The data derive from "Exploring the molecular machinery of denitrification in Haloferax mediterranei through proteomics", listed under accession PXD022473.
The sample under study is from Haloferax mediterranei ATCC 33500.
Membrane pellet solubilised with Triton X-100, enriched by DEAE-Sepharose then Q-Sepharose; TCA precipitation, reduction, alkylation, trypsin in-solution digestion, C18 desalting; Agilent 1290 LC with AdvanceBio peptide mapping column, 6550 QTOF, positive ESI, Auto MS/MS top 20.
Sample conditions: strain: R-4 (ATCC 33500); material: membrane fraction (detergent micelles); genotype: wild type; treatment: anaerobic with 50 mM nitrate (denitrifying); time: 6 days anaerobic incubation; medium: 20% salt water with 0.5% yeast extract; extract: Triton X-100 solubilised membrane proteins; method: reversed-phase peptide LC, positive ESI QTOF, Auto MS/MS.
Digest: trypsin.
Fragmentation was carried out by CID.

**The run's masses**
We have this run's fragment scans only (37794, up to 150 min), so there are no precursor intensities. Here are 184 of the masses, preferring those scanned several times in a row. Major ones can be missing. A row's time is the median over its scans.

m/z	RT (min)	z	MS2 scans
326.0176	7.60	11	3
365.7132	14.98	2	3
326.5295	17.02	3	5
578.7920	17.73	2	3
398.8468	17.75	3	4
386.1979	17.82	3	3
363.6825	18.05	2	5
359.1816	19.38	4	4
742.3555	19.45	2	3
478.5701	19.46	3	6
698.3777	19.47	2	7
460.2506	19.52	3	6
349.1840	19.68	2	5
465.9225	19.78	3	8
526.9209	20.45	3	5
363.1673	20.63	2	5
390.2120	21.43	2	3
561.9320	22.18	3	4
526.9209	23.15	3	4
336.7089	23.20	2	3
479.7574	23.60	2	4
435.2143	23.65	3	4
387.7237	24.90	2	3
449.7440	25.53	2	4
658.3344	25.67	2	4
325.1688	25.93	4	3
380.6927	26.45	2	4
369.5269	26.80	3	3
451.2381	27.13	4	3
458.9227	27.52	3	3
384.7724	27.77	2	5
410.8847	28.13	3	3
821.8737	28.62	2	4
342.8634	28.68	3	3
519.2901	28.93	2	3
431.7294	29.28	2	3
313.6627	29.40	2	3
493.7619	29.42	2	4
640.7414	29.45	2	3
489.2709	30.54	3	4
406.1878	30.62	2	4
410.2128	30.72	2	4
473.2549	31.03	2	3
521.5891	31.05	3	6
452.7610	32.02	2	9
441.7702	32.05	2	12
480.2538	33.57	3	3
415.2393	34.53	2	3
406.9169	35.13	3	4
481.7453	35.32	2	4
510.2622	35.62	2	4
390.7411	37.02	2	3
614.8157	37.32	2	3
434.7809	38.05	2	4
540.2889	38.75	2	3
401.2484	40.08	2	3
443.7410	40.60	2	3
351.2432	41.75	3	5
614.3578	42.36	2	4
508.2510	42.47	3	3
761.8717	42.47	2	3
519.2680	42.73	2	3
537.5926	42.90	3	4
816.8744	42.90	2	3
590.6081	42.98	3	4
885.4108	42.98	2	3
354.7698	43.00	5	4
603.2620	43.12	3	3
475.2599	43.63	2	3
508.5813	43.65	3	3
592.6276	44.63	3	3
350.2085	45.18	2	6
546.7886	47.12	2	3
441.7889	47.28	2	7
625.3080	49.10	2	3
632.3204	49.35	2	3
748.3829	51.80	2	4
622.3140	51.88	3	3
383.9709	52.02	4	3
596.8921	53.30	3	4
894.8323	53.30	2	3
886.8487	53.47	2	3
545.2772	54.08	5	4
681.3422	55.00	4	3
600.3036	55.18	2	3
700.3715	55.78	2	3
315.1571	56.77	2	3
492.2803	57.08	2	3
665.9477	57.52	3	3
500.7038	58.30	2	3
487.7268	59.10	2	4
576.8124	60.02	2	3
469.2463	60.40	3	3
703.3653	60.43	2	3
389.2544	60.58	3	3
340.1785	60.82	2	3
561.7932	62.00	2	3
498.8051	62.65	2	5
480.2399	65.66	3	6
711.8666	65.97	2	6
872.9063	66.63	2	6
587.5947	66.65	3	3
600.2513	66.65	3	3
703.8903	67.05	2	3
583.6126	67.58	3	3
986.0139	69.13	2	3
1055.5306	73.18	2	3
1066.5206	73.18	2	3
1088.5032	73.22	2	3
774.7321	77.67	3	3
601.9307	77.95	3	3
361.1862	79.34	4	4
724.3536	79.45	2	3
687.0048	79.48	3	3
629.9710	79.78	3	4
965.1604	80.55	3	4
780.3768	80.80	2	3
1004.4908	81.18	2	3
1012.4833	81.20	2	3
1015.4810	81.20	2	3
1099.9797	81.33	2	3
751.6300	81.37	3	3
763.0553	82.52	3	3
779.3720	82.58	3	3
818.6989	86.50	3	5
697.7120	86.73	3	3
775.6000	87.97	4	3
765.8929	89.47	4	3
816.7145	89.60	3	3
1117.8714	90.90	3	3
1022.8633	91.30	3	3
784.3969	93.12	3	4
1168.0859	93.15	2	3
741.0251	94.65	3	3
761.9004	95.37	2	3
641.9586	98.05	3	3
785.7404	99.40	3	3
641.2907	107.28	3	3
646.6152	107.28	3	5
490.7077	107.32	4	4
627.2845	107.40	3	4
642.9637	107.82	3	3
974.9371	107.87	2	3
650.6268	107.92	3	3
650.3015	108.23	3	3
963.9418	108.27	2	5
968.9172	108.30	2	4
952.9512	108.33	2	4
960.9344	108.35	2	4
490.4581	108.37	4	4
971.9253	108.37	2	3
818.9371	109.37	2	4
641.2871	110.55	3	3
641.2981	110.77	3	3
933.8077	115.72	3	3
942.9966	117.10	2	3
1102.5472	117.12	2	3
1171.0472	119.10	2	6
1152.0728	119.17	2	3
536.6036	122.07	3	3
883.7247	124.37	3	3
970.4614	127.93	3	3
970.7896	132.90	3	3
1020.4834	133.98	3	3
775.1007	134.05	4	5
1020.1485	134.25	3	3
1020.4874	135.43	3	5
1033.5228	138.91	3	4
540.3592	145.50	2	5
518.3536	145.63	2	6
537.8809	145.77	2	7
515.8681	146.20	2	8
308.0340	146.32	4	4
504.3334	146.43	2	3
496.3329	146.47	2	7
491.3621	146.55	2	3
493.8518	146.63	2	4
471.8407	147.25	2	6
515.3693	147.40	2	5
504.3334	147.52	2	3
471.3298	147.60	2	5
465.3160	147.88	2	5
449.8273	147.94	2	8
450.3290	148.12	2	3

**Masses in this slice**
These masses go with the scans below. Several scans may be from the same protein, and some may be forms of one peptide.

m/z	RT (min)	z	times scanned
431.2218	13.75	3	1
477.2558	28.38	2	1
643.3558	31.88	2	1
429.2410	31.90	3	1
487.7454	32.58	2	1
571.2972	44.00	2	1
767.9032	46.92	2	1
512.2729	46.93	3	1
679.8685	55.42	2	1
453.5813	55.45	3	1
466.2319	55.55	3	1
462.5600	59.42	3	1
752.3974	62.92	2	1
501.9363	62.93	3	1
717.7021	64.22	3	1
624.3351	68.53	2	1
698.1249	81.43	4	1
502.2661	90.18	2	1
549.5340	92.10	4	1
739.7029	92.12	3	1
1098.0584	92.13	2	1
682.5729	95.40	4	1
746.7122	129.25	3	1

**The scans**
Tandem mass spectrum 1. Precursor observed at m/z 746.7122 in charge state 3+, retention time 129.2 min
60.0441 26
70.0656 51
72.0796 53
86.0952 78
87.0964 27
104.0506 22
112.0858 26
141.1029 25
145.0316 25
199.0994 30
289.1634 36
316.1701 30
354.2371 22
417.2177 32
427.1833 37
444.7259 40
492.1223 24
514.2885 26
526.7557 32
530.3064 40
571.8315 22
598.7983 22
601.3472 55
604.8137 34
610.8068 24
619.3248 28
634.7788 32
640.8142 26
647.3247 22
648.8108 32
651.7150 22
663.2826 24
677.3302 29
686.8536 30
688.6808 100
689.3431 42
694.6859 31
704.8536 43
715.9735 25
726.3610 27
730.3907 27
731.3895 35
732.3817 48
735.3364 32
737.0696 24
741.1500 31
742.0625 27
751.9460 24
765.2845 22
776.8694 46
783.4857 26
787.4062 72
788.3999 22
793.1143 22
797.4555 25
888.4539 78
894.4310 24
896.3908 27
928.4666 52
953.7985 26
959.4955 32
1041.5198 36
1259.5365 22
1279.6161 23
Matched peaks:
y2	289.16
y3	417.22
y4	530.31
y5	601.35
y6	730.39
y7	787.41
y8	888.45
y8^2+	444.73
y9	959.50
y17^2+	928.47
y19^2+	1041.52
b11	1279.62
b13^2+	726.36
internal PEEA	427.18
internal PEEAIH	677.33
immonium P	70.07
immonium L/I	86.10
immonium R-NH3	112.09
Sequence: [Carbamyl]-LPEEAIHLFDAATGEALQNR (confidence 0.90)
Protein: ABC-type D-xylose/L-arabinose transporter (ugpC3, I3R8K3)

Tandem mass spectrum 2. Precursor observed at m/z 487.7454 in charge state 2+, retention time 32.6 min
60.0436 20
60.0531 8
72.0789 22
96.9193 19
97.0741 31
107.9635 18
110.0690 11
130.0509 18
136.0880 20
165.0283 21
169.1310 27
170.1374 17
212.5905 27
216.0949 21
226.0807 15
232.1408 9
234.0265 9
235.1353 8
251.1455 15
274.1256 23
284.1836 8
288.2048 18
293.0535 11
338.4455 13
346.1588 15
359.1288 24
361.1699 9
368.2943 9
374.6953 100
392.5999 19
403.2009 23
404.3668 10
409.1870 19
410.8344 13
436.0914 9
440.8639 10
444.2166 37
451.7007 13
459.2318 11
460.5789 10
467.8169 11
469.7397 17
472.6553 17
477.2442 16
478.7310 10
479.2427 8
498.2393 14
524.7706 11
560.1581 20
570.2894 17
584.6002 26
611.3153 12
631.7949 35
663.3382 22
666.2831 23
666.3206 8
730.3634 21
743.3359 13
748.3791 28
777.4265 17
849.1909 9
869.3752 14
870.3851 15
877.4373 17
Matched peaks:
y2	232.14
y4	498.24
y5	611.32
y6	748.38
y6^2+	374.70
y7	877.44
b4	477.24
b6	743.34
y6-H2O	730.36
b4-H2O	459.23
precursor-H2O^2+	478.73
immonium H	110.07
Sequence: PEHLHEGR (confidence 0.98)
Protein: Glycine dehydrogenase (gcvP1, I3R783)

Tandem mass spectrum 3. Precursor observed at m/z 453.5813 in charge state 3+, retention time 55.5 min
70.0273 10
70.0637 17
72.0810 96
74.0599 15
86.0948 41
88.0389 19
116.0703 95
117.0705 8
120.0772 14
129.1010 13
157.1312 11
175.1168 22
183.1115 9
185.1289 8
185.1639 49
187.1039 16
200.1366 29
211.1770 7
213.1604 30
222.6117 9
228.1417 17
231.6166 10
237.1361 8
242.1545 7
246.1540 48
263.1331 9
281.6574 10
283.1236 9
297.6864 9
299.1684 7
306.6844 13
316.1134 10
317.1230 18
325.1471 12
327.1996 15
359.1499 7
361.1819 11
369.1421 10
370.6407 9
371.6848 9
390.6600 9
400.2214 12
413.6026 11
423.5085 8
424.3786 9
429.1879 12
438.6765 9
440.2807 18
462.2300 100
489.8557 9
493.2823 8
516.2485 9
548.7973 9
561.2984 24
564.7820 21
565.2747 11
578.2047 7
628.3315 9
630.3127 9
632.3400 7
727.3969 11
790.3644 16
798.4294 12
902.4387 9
Matched peaks:
y1	175.12
y2	246.15
y3	361.18
y4	462.23
y4^2+	231.62
y5	561.30
y6	632.34
b2	213.16
b3	327.20
b4	440.28
b7	727.40
b8	798.43
y4-H2O^2+	222.61
y9-NH3	902.44
y11-H2O^2+	564.78
y11-NH3^2+	565.27
a2	185.16
internal LA-CO	157.13
internal LA	185.13
internal NLA	299.17
immonium V	72.08
immonium T	74.06
immonium L/I	86.09
immonium D	88.04
Sequence: LVNLATDAVTDAR (confidence 0.99)
Protein: Glycine dehydrogenase (gcvP1, I3R783)

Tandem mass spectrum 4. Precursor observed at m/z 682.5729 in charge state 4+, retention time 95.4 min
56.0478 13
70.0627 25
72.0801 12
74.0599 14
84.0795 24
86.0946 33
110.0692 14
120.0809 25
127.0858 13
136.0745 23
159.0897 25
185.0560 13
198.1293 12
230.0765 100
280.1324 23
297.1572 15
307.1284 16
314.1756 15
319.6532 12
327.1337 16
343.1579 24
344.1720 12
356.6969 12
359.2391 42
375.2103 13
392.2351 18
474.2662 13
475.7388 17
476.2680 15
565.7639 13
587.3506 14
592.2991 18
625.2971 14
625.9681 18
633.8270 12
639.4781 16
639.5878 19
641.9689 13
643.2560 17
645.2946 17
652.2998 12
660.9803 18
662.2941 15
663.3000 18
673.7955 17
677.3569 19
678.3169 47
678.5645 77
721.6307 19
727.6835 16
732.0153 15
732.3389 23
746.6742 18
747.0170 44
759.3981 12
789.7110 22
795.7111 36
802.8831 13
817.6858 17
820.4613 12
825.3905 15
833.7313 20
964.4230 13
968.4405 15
Matched peaks: nothing assigned
Sequence: no confident match

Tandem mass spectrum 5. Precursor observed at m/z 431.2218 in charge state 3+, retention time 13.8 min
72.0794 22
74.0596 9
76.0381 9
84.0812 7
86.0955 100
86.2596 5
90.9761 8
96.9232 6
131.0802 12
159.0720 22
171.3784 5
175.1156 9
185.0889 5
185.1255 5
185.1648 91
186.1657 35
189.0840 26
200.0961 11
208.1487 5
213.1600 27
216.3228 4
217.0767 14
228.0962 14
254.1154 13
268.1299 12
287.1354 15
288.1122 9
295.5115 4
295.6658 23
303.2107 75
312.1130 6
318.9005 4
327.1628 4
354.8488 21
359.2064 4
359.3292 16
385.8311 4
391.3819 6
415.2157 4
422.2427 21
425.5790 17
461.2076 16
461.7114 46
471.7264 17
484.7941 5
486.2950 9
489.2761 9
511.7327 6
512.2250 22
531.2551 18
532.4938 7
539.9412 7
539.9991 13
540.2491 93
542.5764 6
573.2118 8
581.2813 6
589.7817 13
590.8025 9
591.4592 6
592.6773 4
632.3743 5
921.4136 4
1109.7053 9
Matched peaks:
y1	175.12
y2	303.21
y4	489.28
y5^2+	295.67
y8	921.41
y8^2+	461.21
y9^2+	511.73
y10^2+	540.25
y11^2+	589.78
b2	213.16
y10-H2O^2+	531.26
y11-NH3^2+	581.28
a2	185.16
internal TS	189.08
immonium V	72.08
immonium T	74.06
immonium K-NH3	84.08
immonium L/I	86.10
Sequence: LVGTSEDTADKR (confidence 0.99)
Protein: Glycine dehydrogenase (gcvP1, I3R783)

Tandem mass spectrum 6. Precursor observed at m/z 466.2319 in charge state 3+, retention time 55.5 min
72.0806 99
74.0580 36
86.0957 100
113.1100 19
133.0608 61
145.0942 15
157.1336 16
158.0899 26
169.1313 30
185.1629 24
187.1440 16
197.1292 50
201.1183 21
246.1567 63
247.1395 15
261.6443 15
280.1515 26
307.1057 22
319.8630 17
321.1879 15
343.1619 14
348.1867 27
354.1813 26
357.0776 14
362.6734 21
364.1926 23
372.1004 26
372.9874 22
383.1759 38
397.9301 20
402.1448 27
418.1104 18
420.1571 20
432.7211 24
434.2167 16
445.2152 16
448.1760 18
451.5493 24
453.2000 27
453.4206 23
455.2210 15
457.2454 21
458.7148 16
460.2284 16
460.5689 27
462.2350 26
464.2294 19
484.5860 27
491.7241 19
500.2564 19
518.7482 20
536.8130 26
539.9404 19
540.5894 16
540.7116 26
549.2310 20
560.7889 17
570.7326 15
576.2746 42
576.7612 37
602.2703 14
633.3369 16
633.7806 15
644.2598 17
Matched peaks: nothing assigned
Sequence: unknown

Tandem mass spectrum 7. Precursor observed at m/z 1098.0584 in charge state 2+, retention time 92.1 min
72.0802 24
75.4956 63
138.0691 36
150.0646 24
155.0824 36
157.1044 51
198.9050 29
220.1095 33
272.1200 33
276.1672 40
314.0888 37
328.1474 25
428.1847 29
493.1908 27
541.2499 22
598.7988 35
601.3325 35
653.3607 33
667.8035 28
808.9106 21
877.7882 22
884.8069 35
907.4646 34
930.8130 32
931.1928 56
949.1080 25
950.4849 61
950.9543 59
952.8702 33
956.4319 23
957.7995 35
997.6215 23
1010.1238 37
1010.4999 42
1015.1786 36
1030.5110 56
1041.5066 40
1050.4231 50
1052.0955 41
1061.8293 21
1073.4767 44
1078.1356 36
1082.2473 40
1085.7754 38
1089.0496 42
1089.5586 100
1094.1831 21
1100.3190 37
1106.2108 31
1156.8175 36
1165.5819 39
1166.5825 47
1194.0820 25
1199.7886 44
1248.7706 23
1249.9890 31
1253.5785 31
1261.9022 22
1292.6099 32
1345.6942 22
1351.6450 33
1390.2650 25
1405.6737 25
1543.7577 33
Matched peaks:
y5	601.33
y10	1030.51
y12	1292.61
y13	1405.67
y19^2+	1041.51
b6	653.36
b10	1165.58
precursor-H2O^2+	1089.05
precursor-NH3^2+	1089.56
b10 isotope	1166.58
Sequence: LPEEAIHLFDAATGEALQNR (confidence 0.90)
Protein: ABC-type D-xylose/L-arabinose transporter (ugpC3, I3R8K3)

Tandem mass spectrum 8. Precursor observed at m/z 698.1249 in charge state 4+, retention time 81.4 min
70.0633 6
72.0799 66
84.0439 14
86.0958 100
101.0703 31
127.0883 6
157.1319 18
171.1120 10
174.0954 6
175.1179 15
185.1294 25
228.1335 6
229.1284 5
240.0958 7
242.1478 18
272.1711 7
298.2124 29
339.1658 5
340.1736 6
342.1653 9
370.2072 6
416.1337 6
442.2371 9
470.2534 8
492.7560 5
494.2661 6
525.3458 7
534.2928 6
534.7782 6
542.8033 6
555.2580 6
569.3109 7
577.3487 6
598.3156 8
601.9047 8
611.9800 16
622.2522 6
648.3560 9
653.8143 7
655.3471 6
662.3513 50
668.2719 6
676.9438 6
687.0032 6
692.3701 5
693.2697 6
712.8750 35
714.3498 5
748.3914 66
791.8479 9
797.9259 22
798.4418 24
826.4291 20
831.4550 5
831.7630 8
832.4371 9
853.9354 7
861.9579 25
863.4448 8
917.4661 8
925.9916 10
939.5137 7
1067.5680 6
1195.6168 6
Matched peaks:
y1	175.12
y4^2+	229.13
y8^2+	492.76
y11^2+	662.35
y12^2+	712.88
y13^2+	748.39
y14^2+	797.93
y15^2+	861.96
y16^2+	925.99
y17^3+	655.35
b2	185.13
b3	298.21
b5	525.35
b8	826.43
b9	939.51
b10	1067.57
b11	1195.62
y16-NH3^2+	917.47
a2	157.13
internal VA	171.11
internal LN	228.13
internal LQ	242.15
internal LQQ	370.21
immonium P	70.06
immonium V	72.08
immonium E-H2O	84.04
immonium L/I	86.10
immonium Q	101.07
Sequence: IAILNDGELQQVATPLEAYHRPANR (confidence 0.99)
Protein: ABC-type D-xylose/L-arabinose transporter (ugpC3, I3R8K3)

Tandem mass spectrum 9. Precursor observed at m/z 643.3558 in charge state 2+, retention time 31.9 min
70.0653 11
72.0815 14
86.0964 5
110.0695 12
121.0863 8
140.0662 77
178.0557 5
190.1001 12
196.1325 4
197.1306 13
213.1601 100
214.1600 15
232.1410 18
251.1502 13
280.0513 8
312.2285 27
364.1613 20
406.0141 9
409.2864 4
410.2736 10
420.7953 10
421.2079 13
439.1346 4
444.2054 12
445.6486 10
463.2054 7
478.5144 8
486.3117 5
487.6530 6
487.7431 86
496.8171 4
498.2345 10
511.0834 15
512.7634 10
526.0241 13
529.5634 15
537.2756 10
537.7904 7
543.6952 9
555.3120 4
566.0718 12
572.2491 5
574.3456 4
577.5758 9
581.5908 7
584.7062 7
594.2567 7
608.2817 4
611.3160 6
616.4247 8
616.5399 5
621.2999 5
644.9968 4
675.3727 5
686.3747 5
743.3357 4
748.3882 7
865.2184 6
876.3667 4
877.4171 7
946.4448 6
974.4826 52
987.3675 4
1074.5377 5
Relative to scan 2, this peptide measures about 311.22 Da heavier. Shared peaks include scan 2's y2, y4, y5, y6 and y7.
Matched peaks:
y2	232.14
y4	498.23
y5	611.32
y6	748.39
y7	877.42
y8	974.48
y8^2+	487.74
y9^2+	537.28
b2	213.16
b3	312.23
b4	409.29
b6	675.37
internal HL	251.15
internal PEH	364.16
immonium P	70.07
immonium V	72.08
immonium L/I	86.10
immonium H	110.07
Sequence: VLVPEHLHEGR (confidence 0.99)
Protein: Glycine dehydrogenase (gcvP1, I3R783)

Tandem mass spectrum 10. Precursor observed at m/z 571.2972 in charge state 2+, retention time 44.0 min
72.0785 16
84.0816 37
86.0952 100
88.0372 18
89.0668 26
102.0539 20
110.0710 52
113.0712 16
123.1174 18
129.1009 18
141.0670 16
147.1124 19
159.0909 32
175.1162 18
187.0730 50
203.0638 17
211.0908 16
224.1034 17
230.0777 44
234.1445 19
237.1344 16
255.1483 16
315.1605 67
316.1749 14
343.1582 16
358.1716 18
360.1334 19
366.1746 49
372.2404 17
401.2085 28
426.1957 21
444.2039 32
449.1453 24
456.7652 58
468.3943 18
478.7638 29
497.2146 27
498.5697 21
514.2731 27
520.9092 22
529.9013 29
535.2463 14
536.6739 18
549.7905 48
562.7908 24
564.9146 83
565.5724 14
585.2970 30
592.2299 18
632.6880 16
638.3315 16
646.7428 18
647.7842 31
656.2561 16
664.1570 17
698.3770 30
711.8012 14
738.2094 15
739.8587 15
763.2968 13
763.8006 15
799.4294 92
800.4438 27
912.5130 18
Matched peaks:
y1	147.11
y2	234.14
y5	585.30
y6	698.38
y7	799.43
y8	912.51
y9^2+	514.27
b2	230.08
b3	343.16
b4	444.20
y1-H2O	129.10
b4-H2O	426.20
internal LDH	366.17
immonium V	72.08
immonium K-NH3	84.08
immonium L/I	86.10
immonium H	110.07
Sequence: [Carbamyl]-ADLTLDHVSK (confidence 0.80) or other (confidence 0.20)
Protein: ABC-type D-xylose/L-arabinose transporter (ugpC3, I3R8K3), if the peptide is right

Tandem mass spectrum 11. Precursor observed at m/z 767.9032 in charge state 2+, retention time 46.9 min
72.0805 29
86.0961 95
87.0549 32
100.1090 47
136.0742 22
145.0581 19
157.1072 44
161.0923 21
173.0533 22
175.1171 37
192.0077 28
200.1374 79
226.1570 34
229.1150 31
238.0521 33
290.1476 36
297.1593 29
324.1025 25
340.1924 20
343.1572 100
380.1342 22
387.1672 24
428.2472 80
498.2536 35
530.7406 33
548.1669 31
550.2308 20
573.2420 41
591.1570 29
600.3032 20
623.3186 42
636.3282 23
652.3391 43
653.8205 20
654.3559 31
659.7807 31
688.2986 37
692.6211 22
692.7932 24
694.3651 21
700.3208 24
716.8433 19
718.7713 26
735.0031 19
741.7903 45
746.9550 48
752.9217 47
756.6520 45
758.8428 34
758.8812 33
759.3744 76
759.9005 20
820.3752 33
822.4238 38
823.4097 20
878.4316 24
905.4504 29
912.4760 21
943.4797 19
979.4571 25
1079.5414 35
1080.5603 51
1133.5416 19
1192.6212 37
Matched peaks:
y1	175.12
y2	290.15
y5	623.32
y6	694.37
y7	822.42
y10	1079.54
y11	1192.62
b2	229.12
b3	343.16
b6	600.30
b9	912.48
y1-H2O	157.11
b8-H2O	823.41
precursor-H2O^2+	758.88
precursor-NH3^2+	759.37
immonium V	72.08
immonium L/I	86.10
immonium N	87.05
Sequence: LDNISGLQAPVHDR (confidence 0.99)
Protein: Glycine dehydrogenase (gcvP1, I3R783)

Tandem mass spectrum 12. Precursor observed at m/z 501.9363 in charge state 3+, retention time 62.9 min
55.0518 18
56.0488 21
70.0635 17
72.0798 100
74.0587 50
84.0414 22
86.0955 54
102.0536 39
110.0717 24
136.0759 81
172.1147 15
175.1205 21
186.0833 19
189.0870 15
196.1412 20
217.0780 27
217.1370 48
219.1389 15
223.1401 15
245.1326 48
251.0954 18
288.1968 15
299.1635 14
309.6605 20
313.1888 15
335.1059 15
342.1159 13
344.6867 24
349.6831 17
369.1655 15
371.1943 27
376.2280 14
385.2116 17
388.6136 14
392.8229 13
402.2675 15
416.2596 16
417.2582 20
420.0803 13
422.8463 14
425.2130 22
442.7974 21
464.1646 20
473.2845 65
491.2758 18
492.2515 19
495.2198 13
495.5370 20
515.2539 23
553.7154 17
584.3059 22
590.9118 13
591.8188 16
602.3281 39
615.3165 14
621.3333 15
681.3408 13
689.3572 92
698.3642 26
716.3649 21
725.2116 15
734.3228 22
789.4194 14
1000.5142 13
Matched peaks:
y1	175.12
y3	416.26
y4	473.28
y5	602.33
y6	689.36
b2	245.13
b6	615.32
b7	716.36
y9-H2O	1000.51
y12-H2O^2+	621.33
b7-H2O	698.36
a2	217.14
internal AGLE	371.19
immonium V	72.08
immonium T	74.06
immonium L/I	86.10
immonium E	102.05
Sequence: MIAGLETVSEGQIR (confidence 0.99)
Protein: ABC-type D-xylose/L-arabinose transporter (ugpC3, I3R8K3)

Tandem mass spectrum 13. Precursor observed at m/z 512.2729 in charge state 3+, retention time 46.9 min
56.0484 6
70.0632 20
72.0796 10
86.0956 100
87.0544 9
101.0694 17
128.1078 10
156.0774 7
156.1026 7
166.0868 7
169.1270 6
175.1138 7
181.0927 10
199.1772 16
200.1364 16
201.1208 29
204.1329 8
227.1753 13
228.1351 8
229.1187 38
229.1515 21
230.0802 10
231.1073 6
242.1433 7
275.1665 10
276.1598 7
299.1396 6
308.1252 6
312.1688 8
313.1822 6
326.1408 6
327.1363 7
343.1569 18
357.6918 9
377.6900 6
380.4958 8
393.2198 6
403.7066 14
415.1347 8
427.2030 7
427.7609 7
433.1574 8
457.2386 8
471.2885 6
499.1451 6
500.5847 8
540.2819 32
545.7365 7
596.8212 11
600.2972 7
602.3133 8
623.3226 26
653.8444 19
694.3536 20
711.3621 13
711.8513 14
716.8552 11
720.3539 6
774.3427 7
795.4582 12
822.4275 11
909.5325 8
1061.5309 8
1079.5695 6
Same neutral mass as scan 11, at another charge and at about the same time. The peaks in common include scan 11's b2, b3, b6, y5, y6 and y7.
Matched peaks:
y3	427.20
y5	623.32
y5^2+	312.17
y6	694.35
y7	822.43
y10	1079.57
y10^2+	540.28
y11^2+	596.82
y12^2+	653.84
y13^2+	711.36
b2	229.12
b3	343.16
b6	600.30
y10-H2O	1061.53
b3-NH3	326.14
a2	201.12
internal NI	228.14
immonium P	70.06
immonium V	72.08
immonium L/I	86.10
immonium N	87.05
immonium Q	101.07
Sequence: LDNISGLQAPVHDR (confidence 0.99)
Protein: Glycine dehydrogenase (gcvP1, I3R783)

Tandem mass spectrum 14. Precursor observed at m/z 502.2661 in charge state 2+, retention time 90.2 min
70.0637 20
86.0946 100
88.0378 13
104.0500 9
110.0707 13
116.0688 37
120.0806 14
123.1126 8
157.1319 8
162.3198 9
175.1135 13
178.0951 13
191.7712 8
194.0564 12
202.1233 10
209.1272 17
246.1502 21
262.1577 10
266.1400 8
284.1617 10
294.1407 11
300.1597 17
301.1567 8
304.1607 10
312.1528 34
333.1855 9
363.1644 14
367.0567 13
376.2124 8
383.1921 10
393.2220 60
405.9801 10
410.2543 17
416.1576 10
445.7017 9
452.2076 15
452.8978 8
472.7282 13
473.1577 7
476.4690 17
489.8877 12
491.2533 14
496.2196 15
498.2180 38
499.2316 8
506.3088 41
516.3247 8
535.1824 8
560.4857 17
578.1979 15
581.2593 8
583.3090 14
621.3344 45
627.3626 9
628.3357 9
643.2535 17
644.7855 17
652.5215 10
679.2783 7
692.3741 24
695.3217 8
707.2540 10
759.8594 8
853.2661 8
Matched peaks:
y3	393.22
y4	506.31
y5	621.33
y6	692.37
b3	312.15
b4	383.19
b5	498.22
b3-H2O	294.14
a3	284.16
immonium L/I	86.09
immonium D	88.04
immonium F	120.08
Sequence: [Gln->pyro-Glu]-QSLADLFAR (confidence 0.99)
Protein: Glycine dehydrogenase (gcvP1, I3R783)

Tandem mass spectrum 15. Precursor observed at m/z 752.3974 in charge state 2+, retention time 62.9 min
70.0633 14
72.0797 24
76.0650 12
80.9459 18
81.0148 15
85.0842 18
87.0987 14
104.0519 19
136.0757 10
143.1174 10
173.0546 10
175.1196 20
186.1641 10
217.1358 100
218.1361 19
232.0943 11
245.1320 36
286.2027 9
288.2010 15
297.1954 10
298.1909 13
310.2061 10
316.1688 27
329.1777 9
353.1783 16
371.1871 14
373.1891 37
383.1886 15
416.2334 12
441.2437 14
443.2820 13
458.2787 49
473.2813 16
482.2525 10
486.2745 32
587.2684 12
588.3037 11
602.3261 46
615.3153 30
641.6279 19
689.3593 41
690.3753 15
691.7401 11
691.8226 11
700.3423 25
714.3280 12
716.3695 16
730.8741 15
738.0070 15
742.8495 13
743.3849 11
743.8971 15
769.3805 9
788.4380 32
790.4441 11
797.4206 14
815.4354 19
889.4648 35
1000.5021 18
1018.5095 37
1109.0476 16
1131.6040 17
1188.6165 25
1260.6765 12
The same neutral mass as scan 12, at another charge and at about the same time. Recurring here: scan 12's b2, b6, b7, y1, y4, y5 and y6.
Matched peaks:
y1	175.12
y2	288.20
y4	473.28
y5	602.33
y6	689.36
y7	788.44
y8	889.46
y9	1018.51
y10	1131.60
y11	1188.62
b2	245.13
b3	316.17
b4	373.19
b5	486.27
b6	615.32
b7	716.37
b8	815.44
y9-H2O	1000.50
b8-H2O	797.42
a2	217.14
a5	458.28
precursor-H2O^2+	743.38
immonium V	72.08
immonium M	104.05
Sequence: MIAGLETVSEGQIR (confidence 0.99)
Protein: ABC-type D-xylose/L-arabinose transporter (ugpC3, I3R8K3)

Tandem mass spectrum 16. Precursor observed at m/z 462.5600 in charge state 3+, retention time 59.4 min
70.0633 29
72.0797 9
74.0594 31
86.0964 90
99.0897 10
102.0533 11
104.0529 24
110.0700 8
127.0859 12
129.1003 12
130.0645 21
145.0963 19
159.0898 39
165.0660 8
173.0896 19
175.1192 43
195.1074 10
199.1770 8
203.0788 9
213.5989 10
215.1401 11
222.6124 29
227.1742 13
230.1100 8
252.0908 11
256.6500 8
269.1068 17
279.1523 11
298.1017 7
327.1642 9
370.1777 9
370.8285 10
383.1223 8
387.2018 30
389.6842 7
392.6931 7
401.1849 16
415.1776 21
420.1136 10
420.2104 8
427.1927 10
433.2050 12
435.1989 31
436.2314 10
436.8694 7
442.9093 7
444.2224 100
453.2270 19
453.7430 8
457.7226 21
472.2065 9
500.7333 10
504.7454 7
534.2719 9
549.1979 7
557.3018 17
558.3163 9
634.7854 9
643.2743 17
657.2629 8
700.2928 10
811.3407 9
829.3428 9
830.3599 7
Matched peaks:
y1	175.12
y3	387.20
y4	444.22
y4^2+	222.61
y5	557.30
y5^2+	279.15
b2	173.09
b6	643.27
b7	829.34
b7^2+	415.18
y3-NH3	370.18
y4-NH3	427.19
b7-H2O	811.34
a1	74.06
a2	145.10
internal MH	269.11
immonium P	70.06
immonium L/I	86.10
immonium M	104.05
immonium H	110.07
immonium W	159.09
Sequence: TAMHMAWLGPDR (confidence 0.90)
Protein: Glycine dehydrogenase (gcvP1, I3R783)

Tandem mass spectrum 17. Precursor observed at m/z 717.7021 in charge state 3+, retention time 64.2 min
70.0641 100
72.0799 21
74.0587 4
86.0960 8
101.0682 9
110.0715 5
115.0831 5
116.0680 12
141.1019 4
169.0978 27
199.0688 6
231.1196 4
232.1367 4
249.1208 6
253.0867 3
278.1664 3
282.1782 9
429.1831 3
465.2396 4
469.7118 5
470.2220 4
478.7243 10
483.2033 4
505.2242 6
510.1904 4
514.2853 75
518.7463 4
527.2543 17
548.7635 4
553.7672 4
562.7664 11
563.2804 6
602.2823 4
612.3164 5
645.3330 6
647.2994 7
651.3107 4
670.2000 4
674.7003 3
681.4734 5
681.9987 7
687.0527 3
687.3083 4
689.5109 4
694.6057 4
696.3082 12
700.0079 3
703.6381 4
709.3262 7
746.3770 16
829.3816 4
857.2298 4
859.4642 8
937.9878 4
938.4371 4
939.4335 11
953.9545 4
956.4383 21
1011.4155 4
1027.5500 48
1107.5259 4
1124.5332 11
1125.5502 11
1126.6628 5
Matched peaks:
y2	232.14
y6	645.33
y7	746.38
y8	859.46
y10	1027.55
y10^2+	514.29
y18^2+	937.99
b5	612.32
b8	956.44
b8^2+	478.72
b9^2+	527.25
b10	1124.53
b10^2+	562.77
b8-H2O	938.44
b8-NH3	939.43
b8-NH3^2+	470.22
b9-NH3^2+	518.75
b10-NH3	1107.53
b10-H2O^2+	553.77
b11-H2O^2+	602.28
a2	249.12
internal PA-CO	141.10
internal PA	169.10
internal PAI	282.18
immonium P	70.06
immonium V	72.08
immonium T	74.06
immonium L/I	86.10
immonium H	110.07
Sequence: EFVVHTDQPAPAITNDLAGR (confidence 0.90)
Protein: Glycine dehydrogenase (gcvP1, I3R783)

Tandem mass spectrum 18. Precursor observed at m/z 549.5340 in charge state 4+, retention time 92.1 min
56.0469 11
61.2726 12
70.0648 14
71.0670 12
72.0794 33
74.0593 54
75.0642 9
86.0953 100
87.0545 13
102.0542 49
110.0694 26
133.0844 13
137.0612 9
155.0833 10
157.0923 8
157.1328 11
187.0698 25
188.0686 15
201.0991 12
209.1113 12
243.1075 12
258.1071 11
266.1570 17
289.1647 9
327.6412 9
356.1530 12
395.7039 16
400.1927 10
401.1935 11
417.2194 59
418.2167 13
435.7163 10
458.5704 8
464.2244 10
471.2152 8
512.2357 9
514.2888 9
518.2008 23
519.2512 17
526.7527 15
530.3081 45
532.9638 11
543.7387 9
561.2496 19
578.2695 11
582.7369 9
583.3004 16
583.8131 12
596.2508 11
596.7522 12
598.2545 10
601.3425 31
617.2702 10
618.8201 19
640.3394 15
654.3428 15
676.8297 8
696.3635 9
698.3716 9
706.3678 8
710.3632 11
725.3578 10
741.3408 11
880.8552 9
Against scan 1, the neutral mass is about 43.01 Da lighter. Shared peaks include that scan's y2, y3, y4 and y5.
Matched peaks:
y2	289.16
y3	417.22
y3^2+	209.11
y4	530.31
y5	601.34
b7^2+	395.70
b10^2+	583.30
b11^2+	618.82
b12^2+	654.34
y3-NH3	400.19
internal DAA	258.11
immonium P	70.06
immonium T	74.06
immonium L/I	86.10
immonium N	87.05
immonium E	102.05
immonium H	110.07
immonium T isotope	75.06
Sequence: LPEEAIHLFDAATGEALQNR (confidence 0.90)
Protein: ABC-type D-xylose/L-arabinose transporter (ugpC3, I3R8K3)

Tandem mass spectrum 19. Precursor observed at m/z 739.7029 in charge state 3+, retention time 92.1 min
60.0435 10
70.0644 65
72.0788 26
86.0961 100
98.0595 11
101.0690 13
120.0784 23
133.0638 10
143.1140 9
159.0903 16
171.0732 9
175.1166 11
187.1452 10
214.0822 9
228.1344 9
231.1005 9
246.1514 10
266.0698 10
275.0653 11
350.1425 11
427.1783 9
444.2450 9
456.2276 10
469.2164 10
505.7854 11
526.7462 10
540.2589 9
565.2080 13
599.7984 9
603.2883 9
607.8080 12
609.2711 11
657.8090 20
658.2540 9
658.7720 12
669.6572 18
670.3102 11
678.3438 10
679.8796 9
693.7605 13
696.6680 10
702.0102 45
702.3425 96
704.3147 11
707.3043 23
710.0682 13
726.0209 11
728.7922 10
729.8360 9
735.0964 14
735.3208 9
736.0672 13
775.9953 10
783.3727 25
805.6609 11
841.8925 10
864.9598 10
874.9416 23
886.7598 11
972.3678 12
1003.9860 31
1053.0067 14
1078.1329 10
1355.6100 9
Matched peaks:
y12^2+	657.81
y16^2+	874.94
y18^2+	1003.99
y18^3+	669.66
y19^3+	702.01
immonium P	70.06
immonium L/I	86.10
y19^3+ isotope	702.34
Sequence: LPEEAIHLFDAATGEALQNR with a sodium ion in place of a proton (+21.982 Da); the site is not settled (confidence 0.40) or other (confidence 0.60)
Protein: ABC-type D-xylose/L-arabinose transporter (ugpC3, I3R8K3), if the peptide is right

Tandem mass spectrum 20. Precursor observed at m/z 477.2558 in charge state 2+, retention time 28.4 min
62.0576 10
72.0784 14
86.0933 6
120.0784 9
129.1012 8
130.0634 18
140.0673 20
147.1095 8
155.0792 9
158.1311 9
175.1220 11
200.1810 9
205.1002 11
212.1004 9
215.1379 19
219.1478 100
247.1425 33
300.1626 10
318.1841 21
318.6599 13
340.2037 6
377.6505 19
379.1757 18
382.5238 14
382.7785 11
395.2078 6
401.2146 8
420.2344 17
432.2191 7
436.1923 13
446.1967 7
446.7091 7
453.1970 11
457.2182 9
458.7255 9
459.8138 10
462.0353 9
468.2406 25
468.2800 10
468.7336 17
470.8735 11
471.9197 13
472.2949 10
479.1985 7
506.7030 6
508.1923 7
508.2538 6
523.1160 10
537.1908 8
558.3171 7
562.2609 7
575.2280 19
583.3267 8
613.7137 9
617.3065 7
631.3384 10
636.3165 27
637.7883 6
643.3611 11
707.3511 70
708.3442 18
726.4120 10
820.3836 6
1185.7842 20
Matched peaks:
y1	175.12
y3	379.18
y4	436.19
y6	636.32
y6^2+	318.66
y7	707.35
b2	247.14
b3	318.18
b4-H2O	401.21
a2	219.15
precursor-H2O^2+	468.24
precursor-NH3^2+	468.73
immonium V	72.08
immonium F	120.08
Sequence: FVATVGGM[Oxidation]R (confidence 0.90)
Protein: ABC-type D-xylose/L-arabinose transporter (ugpC3, I3R8K3)

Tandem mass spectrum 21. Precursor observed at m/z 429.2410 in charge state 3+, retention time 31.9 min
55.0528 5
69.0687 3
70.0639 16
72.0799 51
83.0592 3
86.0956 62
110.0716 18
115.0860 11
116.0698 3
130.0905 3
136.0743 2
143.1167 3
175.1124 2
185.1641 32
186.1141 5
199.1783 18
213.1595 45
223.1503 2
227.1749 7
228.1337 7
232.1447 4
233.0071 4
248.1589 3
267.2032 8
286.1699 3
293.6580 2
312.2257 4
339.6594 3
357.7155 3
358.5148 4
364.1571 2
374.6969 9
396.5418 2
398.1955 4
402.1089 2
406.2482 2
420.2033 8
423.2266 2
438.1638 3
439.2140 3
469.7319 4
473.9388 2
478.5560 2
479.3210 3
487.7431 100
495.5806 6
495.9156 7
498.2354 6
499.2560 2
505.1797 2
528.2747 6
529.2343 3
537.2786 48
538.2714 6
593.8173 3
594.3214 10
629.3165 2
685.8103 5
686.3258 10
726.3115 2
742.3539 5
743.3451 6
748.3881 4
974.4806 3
Same neutral mass as scan 9, in a different charge state and at about the same time. Recurring here: scan 9's b2, b3, y2, y4, y6, y8, y8^2+ and y9^2+.
Matched peaks:
y2	232.14
y4	498.24
y6	748.39
y6^2+	374.70
y7^2+	439.21
y8	974.48
y8^2+	487.74
y9^2+	537.28
y10^2+	593.82
b2	213.16
b3	312.23
y9-H2O^2+	528.27
a2	185.16
internal PEHLHE	743.35
immonium P	70.06
immonium V	72.08
immonium L/I	86.10
immonium H	110.07
Sequence: VLVPEHLHEGR (confidence 0.99)
Protein: Glycine dehydrogenase (gcvP1, I3R783)

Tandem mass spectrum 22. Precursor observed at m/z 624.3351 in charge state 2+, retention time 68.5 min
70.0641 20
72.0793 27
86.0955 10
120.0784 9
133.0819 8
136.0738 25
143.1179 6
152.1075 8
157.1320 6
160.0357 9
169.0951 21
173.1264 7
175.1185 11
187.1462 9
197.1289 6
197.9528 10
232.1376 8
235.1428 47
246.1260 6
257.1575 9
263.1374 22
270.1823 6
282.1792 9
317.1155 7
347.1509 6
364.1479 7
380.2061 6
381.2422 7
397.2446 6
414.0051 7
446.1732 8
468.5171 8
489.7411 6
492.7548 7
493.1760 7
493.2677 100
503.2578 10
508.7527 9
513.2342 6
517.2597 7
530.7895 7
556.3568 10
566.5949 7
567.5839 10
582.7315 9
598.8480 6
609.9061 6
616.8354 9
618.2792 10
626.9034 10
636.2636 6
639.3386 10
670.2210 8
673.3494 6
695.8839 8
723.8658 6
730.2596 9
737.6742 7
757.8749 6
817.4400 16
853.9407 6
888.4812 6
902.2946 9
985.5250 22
Matched peaks:
y1	175.12
y7	817.44
y8	888.48
y9	985.53
y9^2+	493.27
b2	263.14
a2	235.14
internal PA	169.10
internal VP	197.13
internal PAL	282.18
immonium P	70.06
immonium V	72.08
immonium L/I	86.10
immonium Y	136.07
Sequence: YVPALVDDLSR (confidence 0.60) or other (confidence 0.40)
Protein: Glycine dehydrogenase (gcvP1, I3R783), if the peptide is right

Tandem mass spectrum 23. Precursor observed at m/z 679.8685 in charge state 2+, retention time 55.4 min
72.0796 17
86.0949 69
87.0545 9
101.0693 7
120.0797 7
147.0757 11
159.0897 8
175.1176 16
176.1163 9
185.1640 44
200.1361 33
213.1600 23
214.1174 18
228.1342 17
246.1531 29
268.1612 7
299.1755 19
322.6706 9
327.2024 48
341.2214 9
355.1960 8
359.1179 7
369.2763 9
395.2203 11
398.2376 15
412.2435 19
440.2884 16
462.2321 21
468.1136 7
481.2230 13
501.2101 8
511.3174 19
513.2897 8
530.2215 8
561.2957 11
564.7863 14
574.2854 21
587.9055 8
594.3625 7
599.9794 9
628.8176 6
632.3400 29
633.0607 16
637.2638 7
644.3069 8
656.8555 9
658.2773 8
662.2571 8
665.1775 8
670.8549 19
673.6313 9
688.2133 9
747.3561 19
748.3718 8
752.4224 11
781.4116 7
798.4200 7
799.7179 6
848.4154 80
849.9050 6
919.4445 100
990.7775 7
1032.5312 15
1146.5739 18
Same neutral mass as scan 3, at another charge and at about the same time. Shared peaks include that scan's b3, b4, b8, y1, y2, y4, y5 and y6.
Matched peaks:
y1	175.12
y2	246.15
y4	462.23
y5	561.30
y6	632.34
y7	747.36
y8	848.42
y9	919.44
y10	1032.53
y11	1146.57
b2	213.16
b3	327.20
b4	440.29
b5	511.32
b8	798.42
y11-H2O^2+	564.79
b6-H2O	594.36
b8-NH3	781.41
a2	185.16
precursor-H2O^2+	670.85
internal VN	214.12
internal NL	228.13
internal VNLA	398.24
immonium V	72.08
immonium L/I	86.09
immonium N	87.05
Sequence: LVNLATDAVTDAR (confidence 0.99)
Protein: Glycine dehydrogenase (gcvP1, I3R783)

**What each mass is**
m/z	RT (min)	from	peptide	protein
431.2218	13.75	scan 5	LVGTSEDTADKR	gcvP1
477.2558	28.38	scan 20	FVATVGGM[Oxidation]R	ugpC3
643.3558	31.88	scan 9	VLVPEHLHEGR	gcvP1
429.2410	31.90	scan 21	VLVPEHLHEGR	gcvP1
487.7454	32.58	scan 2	PEHLHEGR	gcvP1
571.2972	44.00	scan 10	[Carbamyl]-ADLTLDHVSK (uncertain)	ugpC3, if the peptide is right
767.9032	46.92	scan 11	LDNISGLQAPVHDR	gcvP1
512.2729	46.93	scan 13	LDNISGLQAPVHDR	gcvP1
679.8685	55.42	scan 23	LVNLATDAVTDAR	gcvP1
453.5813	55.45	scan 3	LVNLATDAVTDAR	gcvP1
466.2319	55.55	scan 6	unknown	-
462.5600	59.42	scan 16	TAMHMAWLGPDR	gcvP1
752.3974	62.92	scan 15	MIAGLETVSEGQIR	ugpC3
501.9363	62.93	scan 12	MIAGLETVSEGQIR	ugpC3
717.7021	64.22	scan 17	EFVVHTDQPAPAITNDLAGR	gcvP1
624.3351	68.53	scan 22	YVPALVDDLSR (uncertain)	gcvP1, if the peptide is right
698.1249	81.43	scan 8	IAILNDGELQQVATPLEAYHRPANR	ugpC3
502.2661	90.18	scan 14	[Gln->pyro-Glu]-QSLADLFAR	gcvP1
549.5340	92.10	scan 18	LPEEAIHLFDAATGEALQNR	ugpC3
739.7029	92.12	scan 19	LPEEAIHLFDAATGEALQNR, carrying a sodium ion in place of a proton (+21.982 Da) at an undetermined site (only a guess)	ugpC3, if the peptide is right
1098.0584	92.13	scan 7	LPEEAIHLFDAATGEALQNR	ugpC3
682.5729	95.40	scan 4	unknown	-
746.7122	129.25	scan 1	[Carbamyl]-LPEEAIHLFDAATGEALQNR	ugpC3

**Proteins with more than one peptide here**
- Scans 1, 7, 8, 12, 15, 18 and 20: 4 peptides of ABC-type D-xylose/L-arabinose transporter (ugpC3, I3R8K3). These scans cover residues 52-65, 209-233, 326-334 and 346-365 of its 379 residues. Scans 10 and 19 may belong here too.
- Scans 2, 3, 5, 9, 11, 13, 14, 16, 17, 21 and 23: 8 peptides of Glycine dehydrogenase (gcvP1, I3R783). These scans cover residues 61-69, 164-174, 301-312, 345-369, 375-388 and 393-412 of its 447 residues. Scan 22 may belong here too.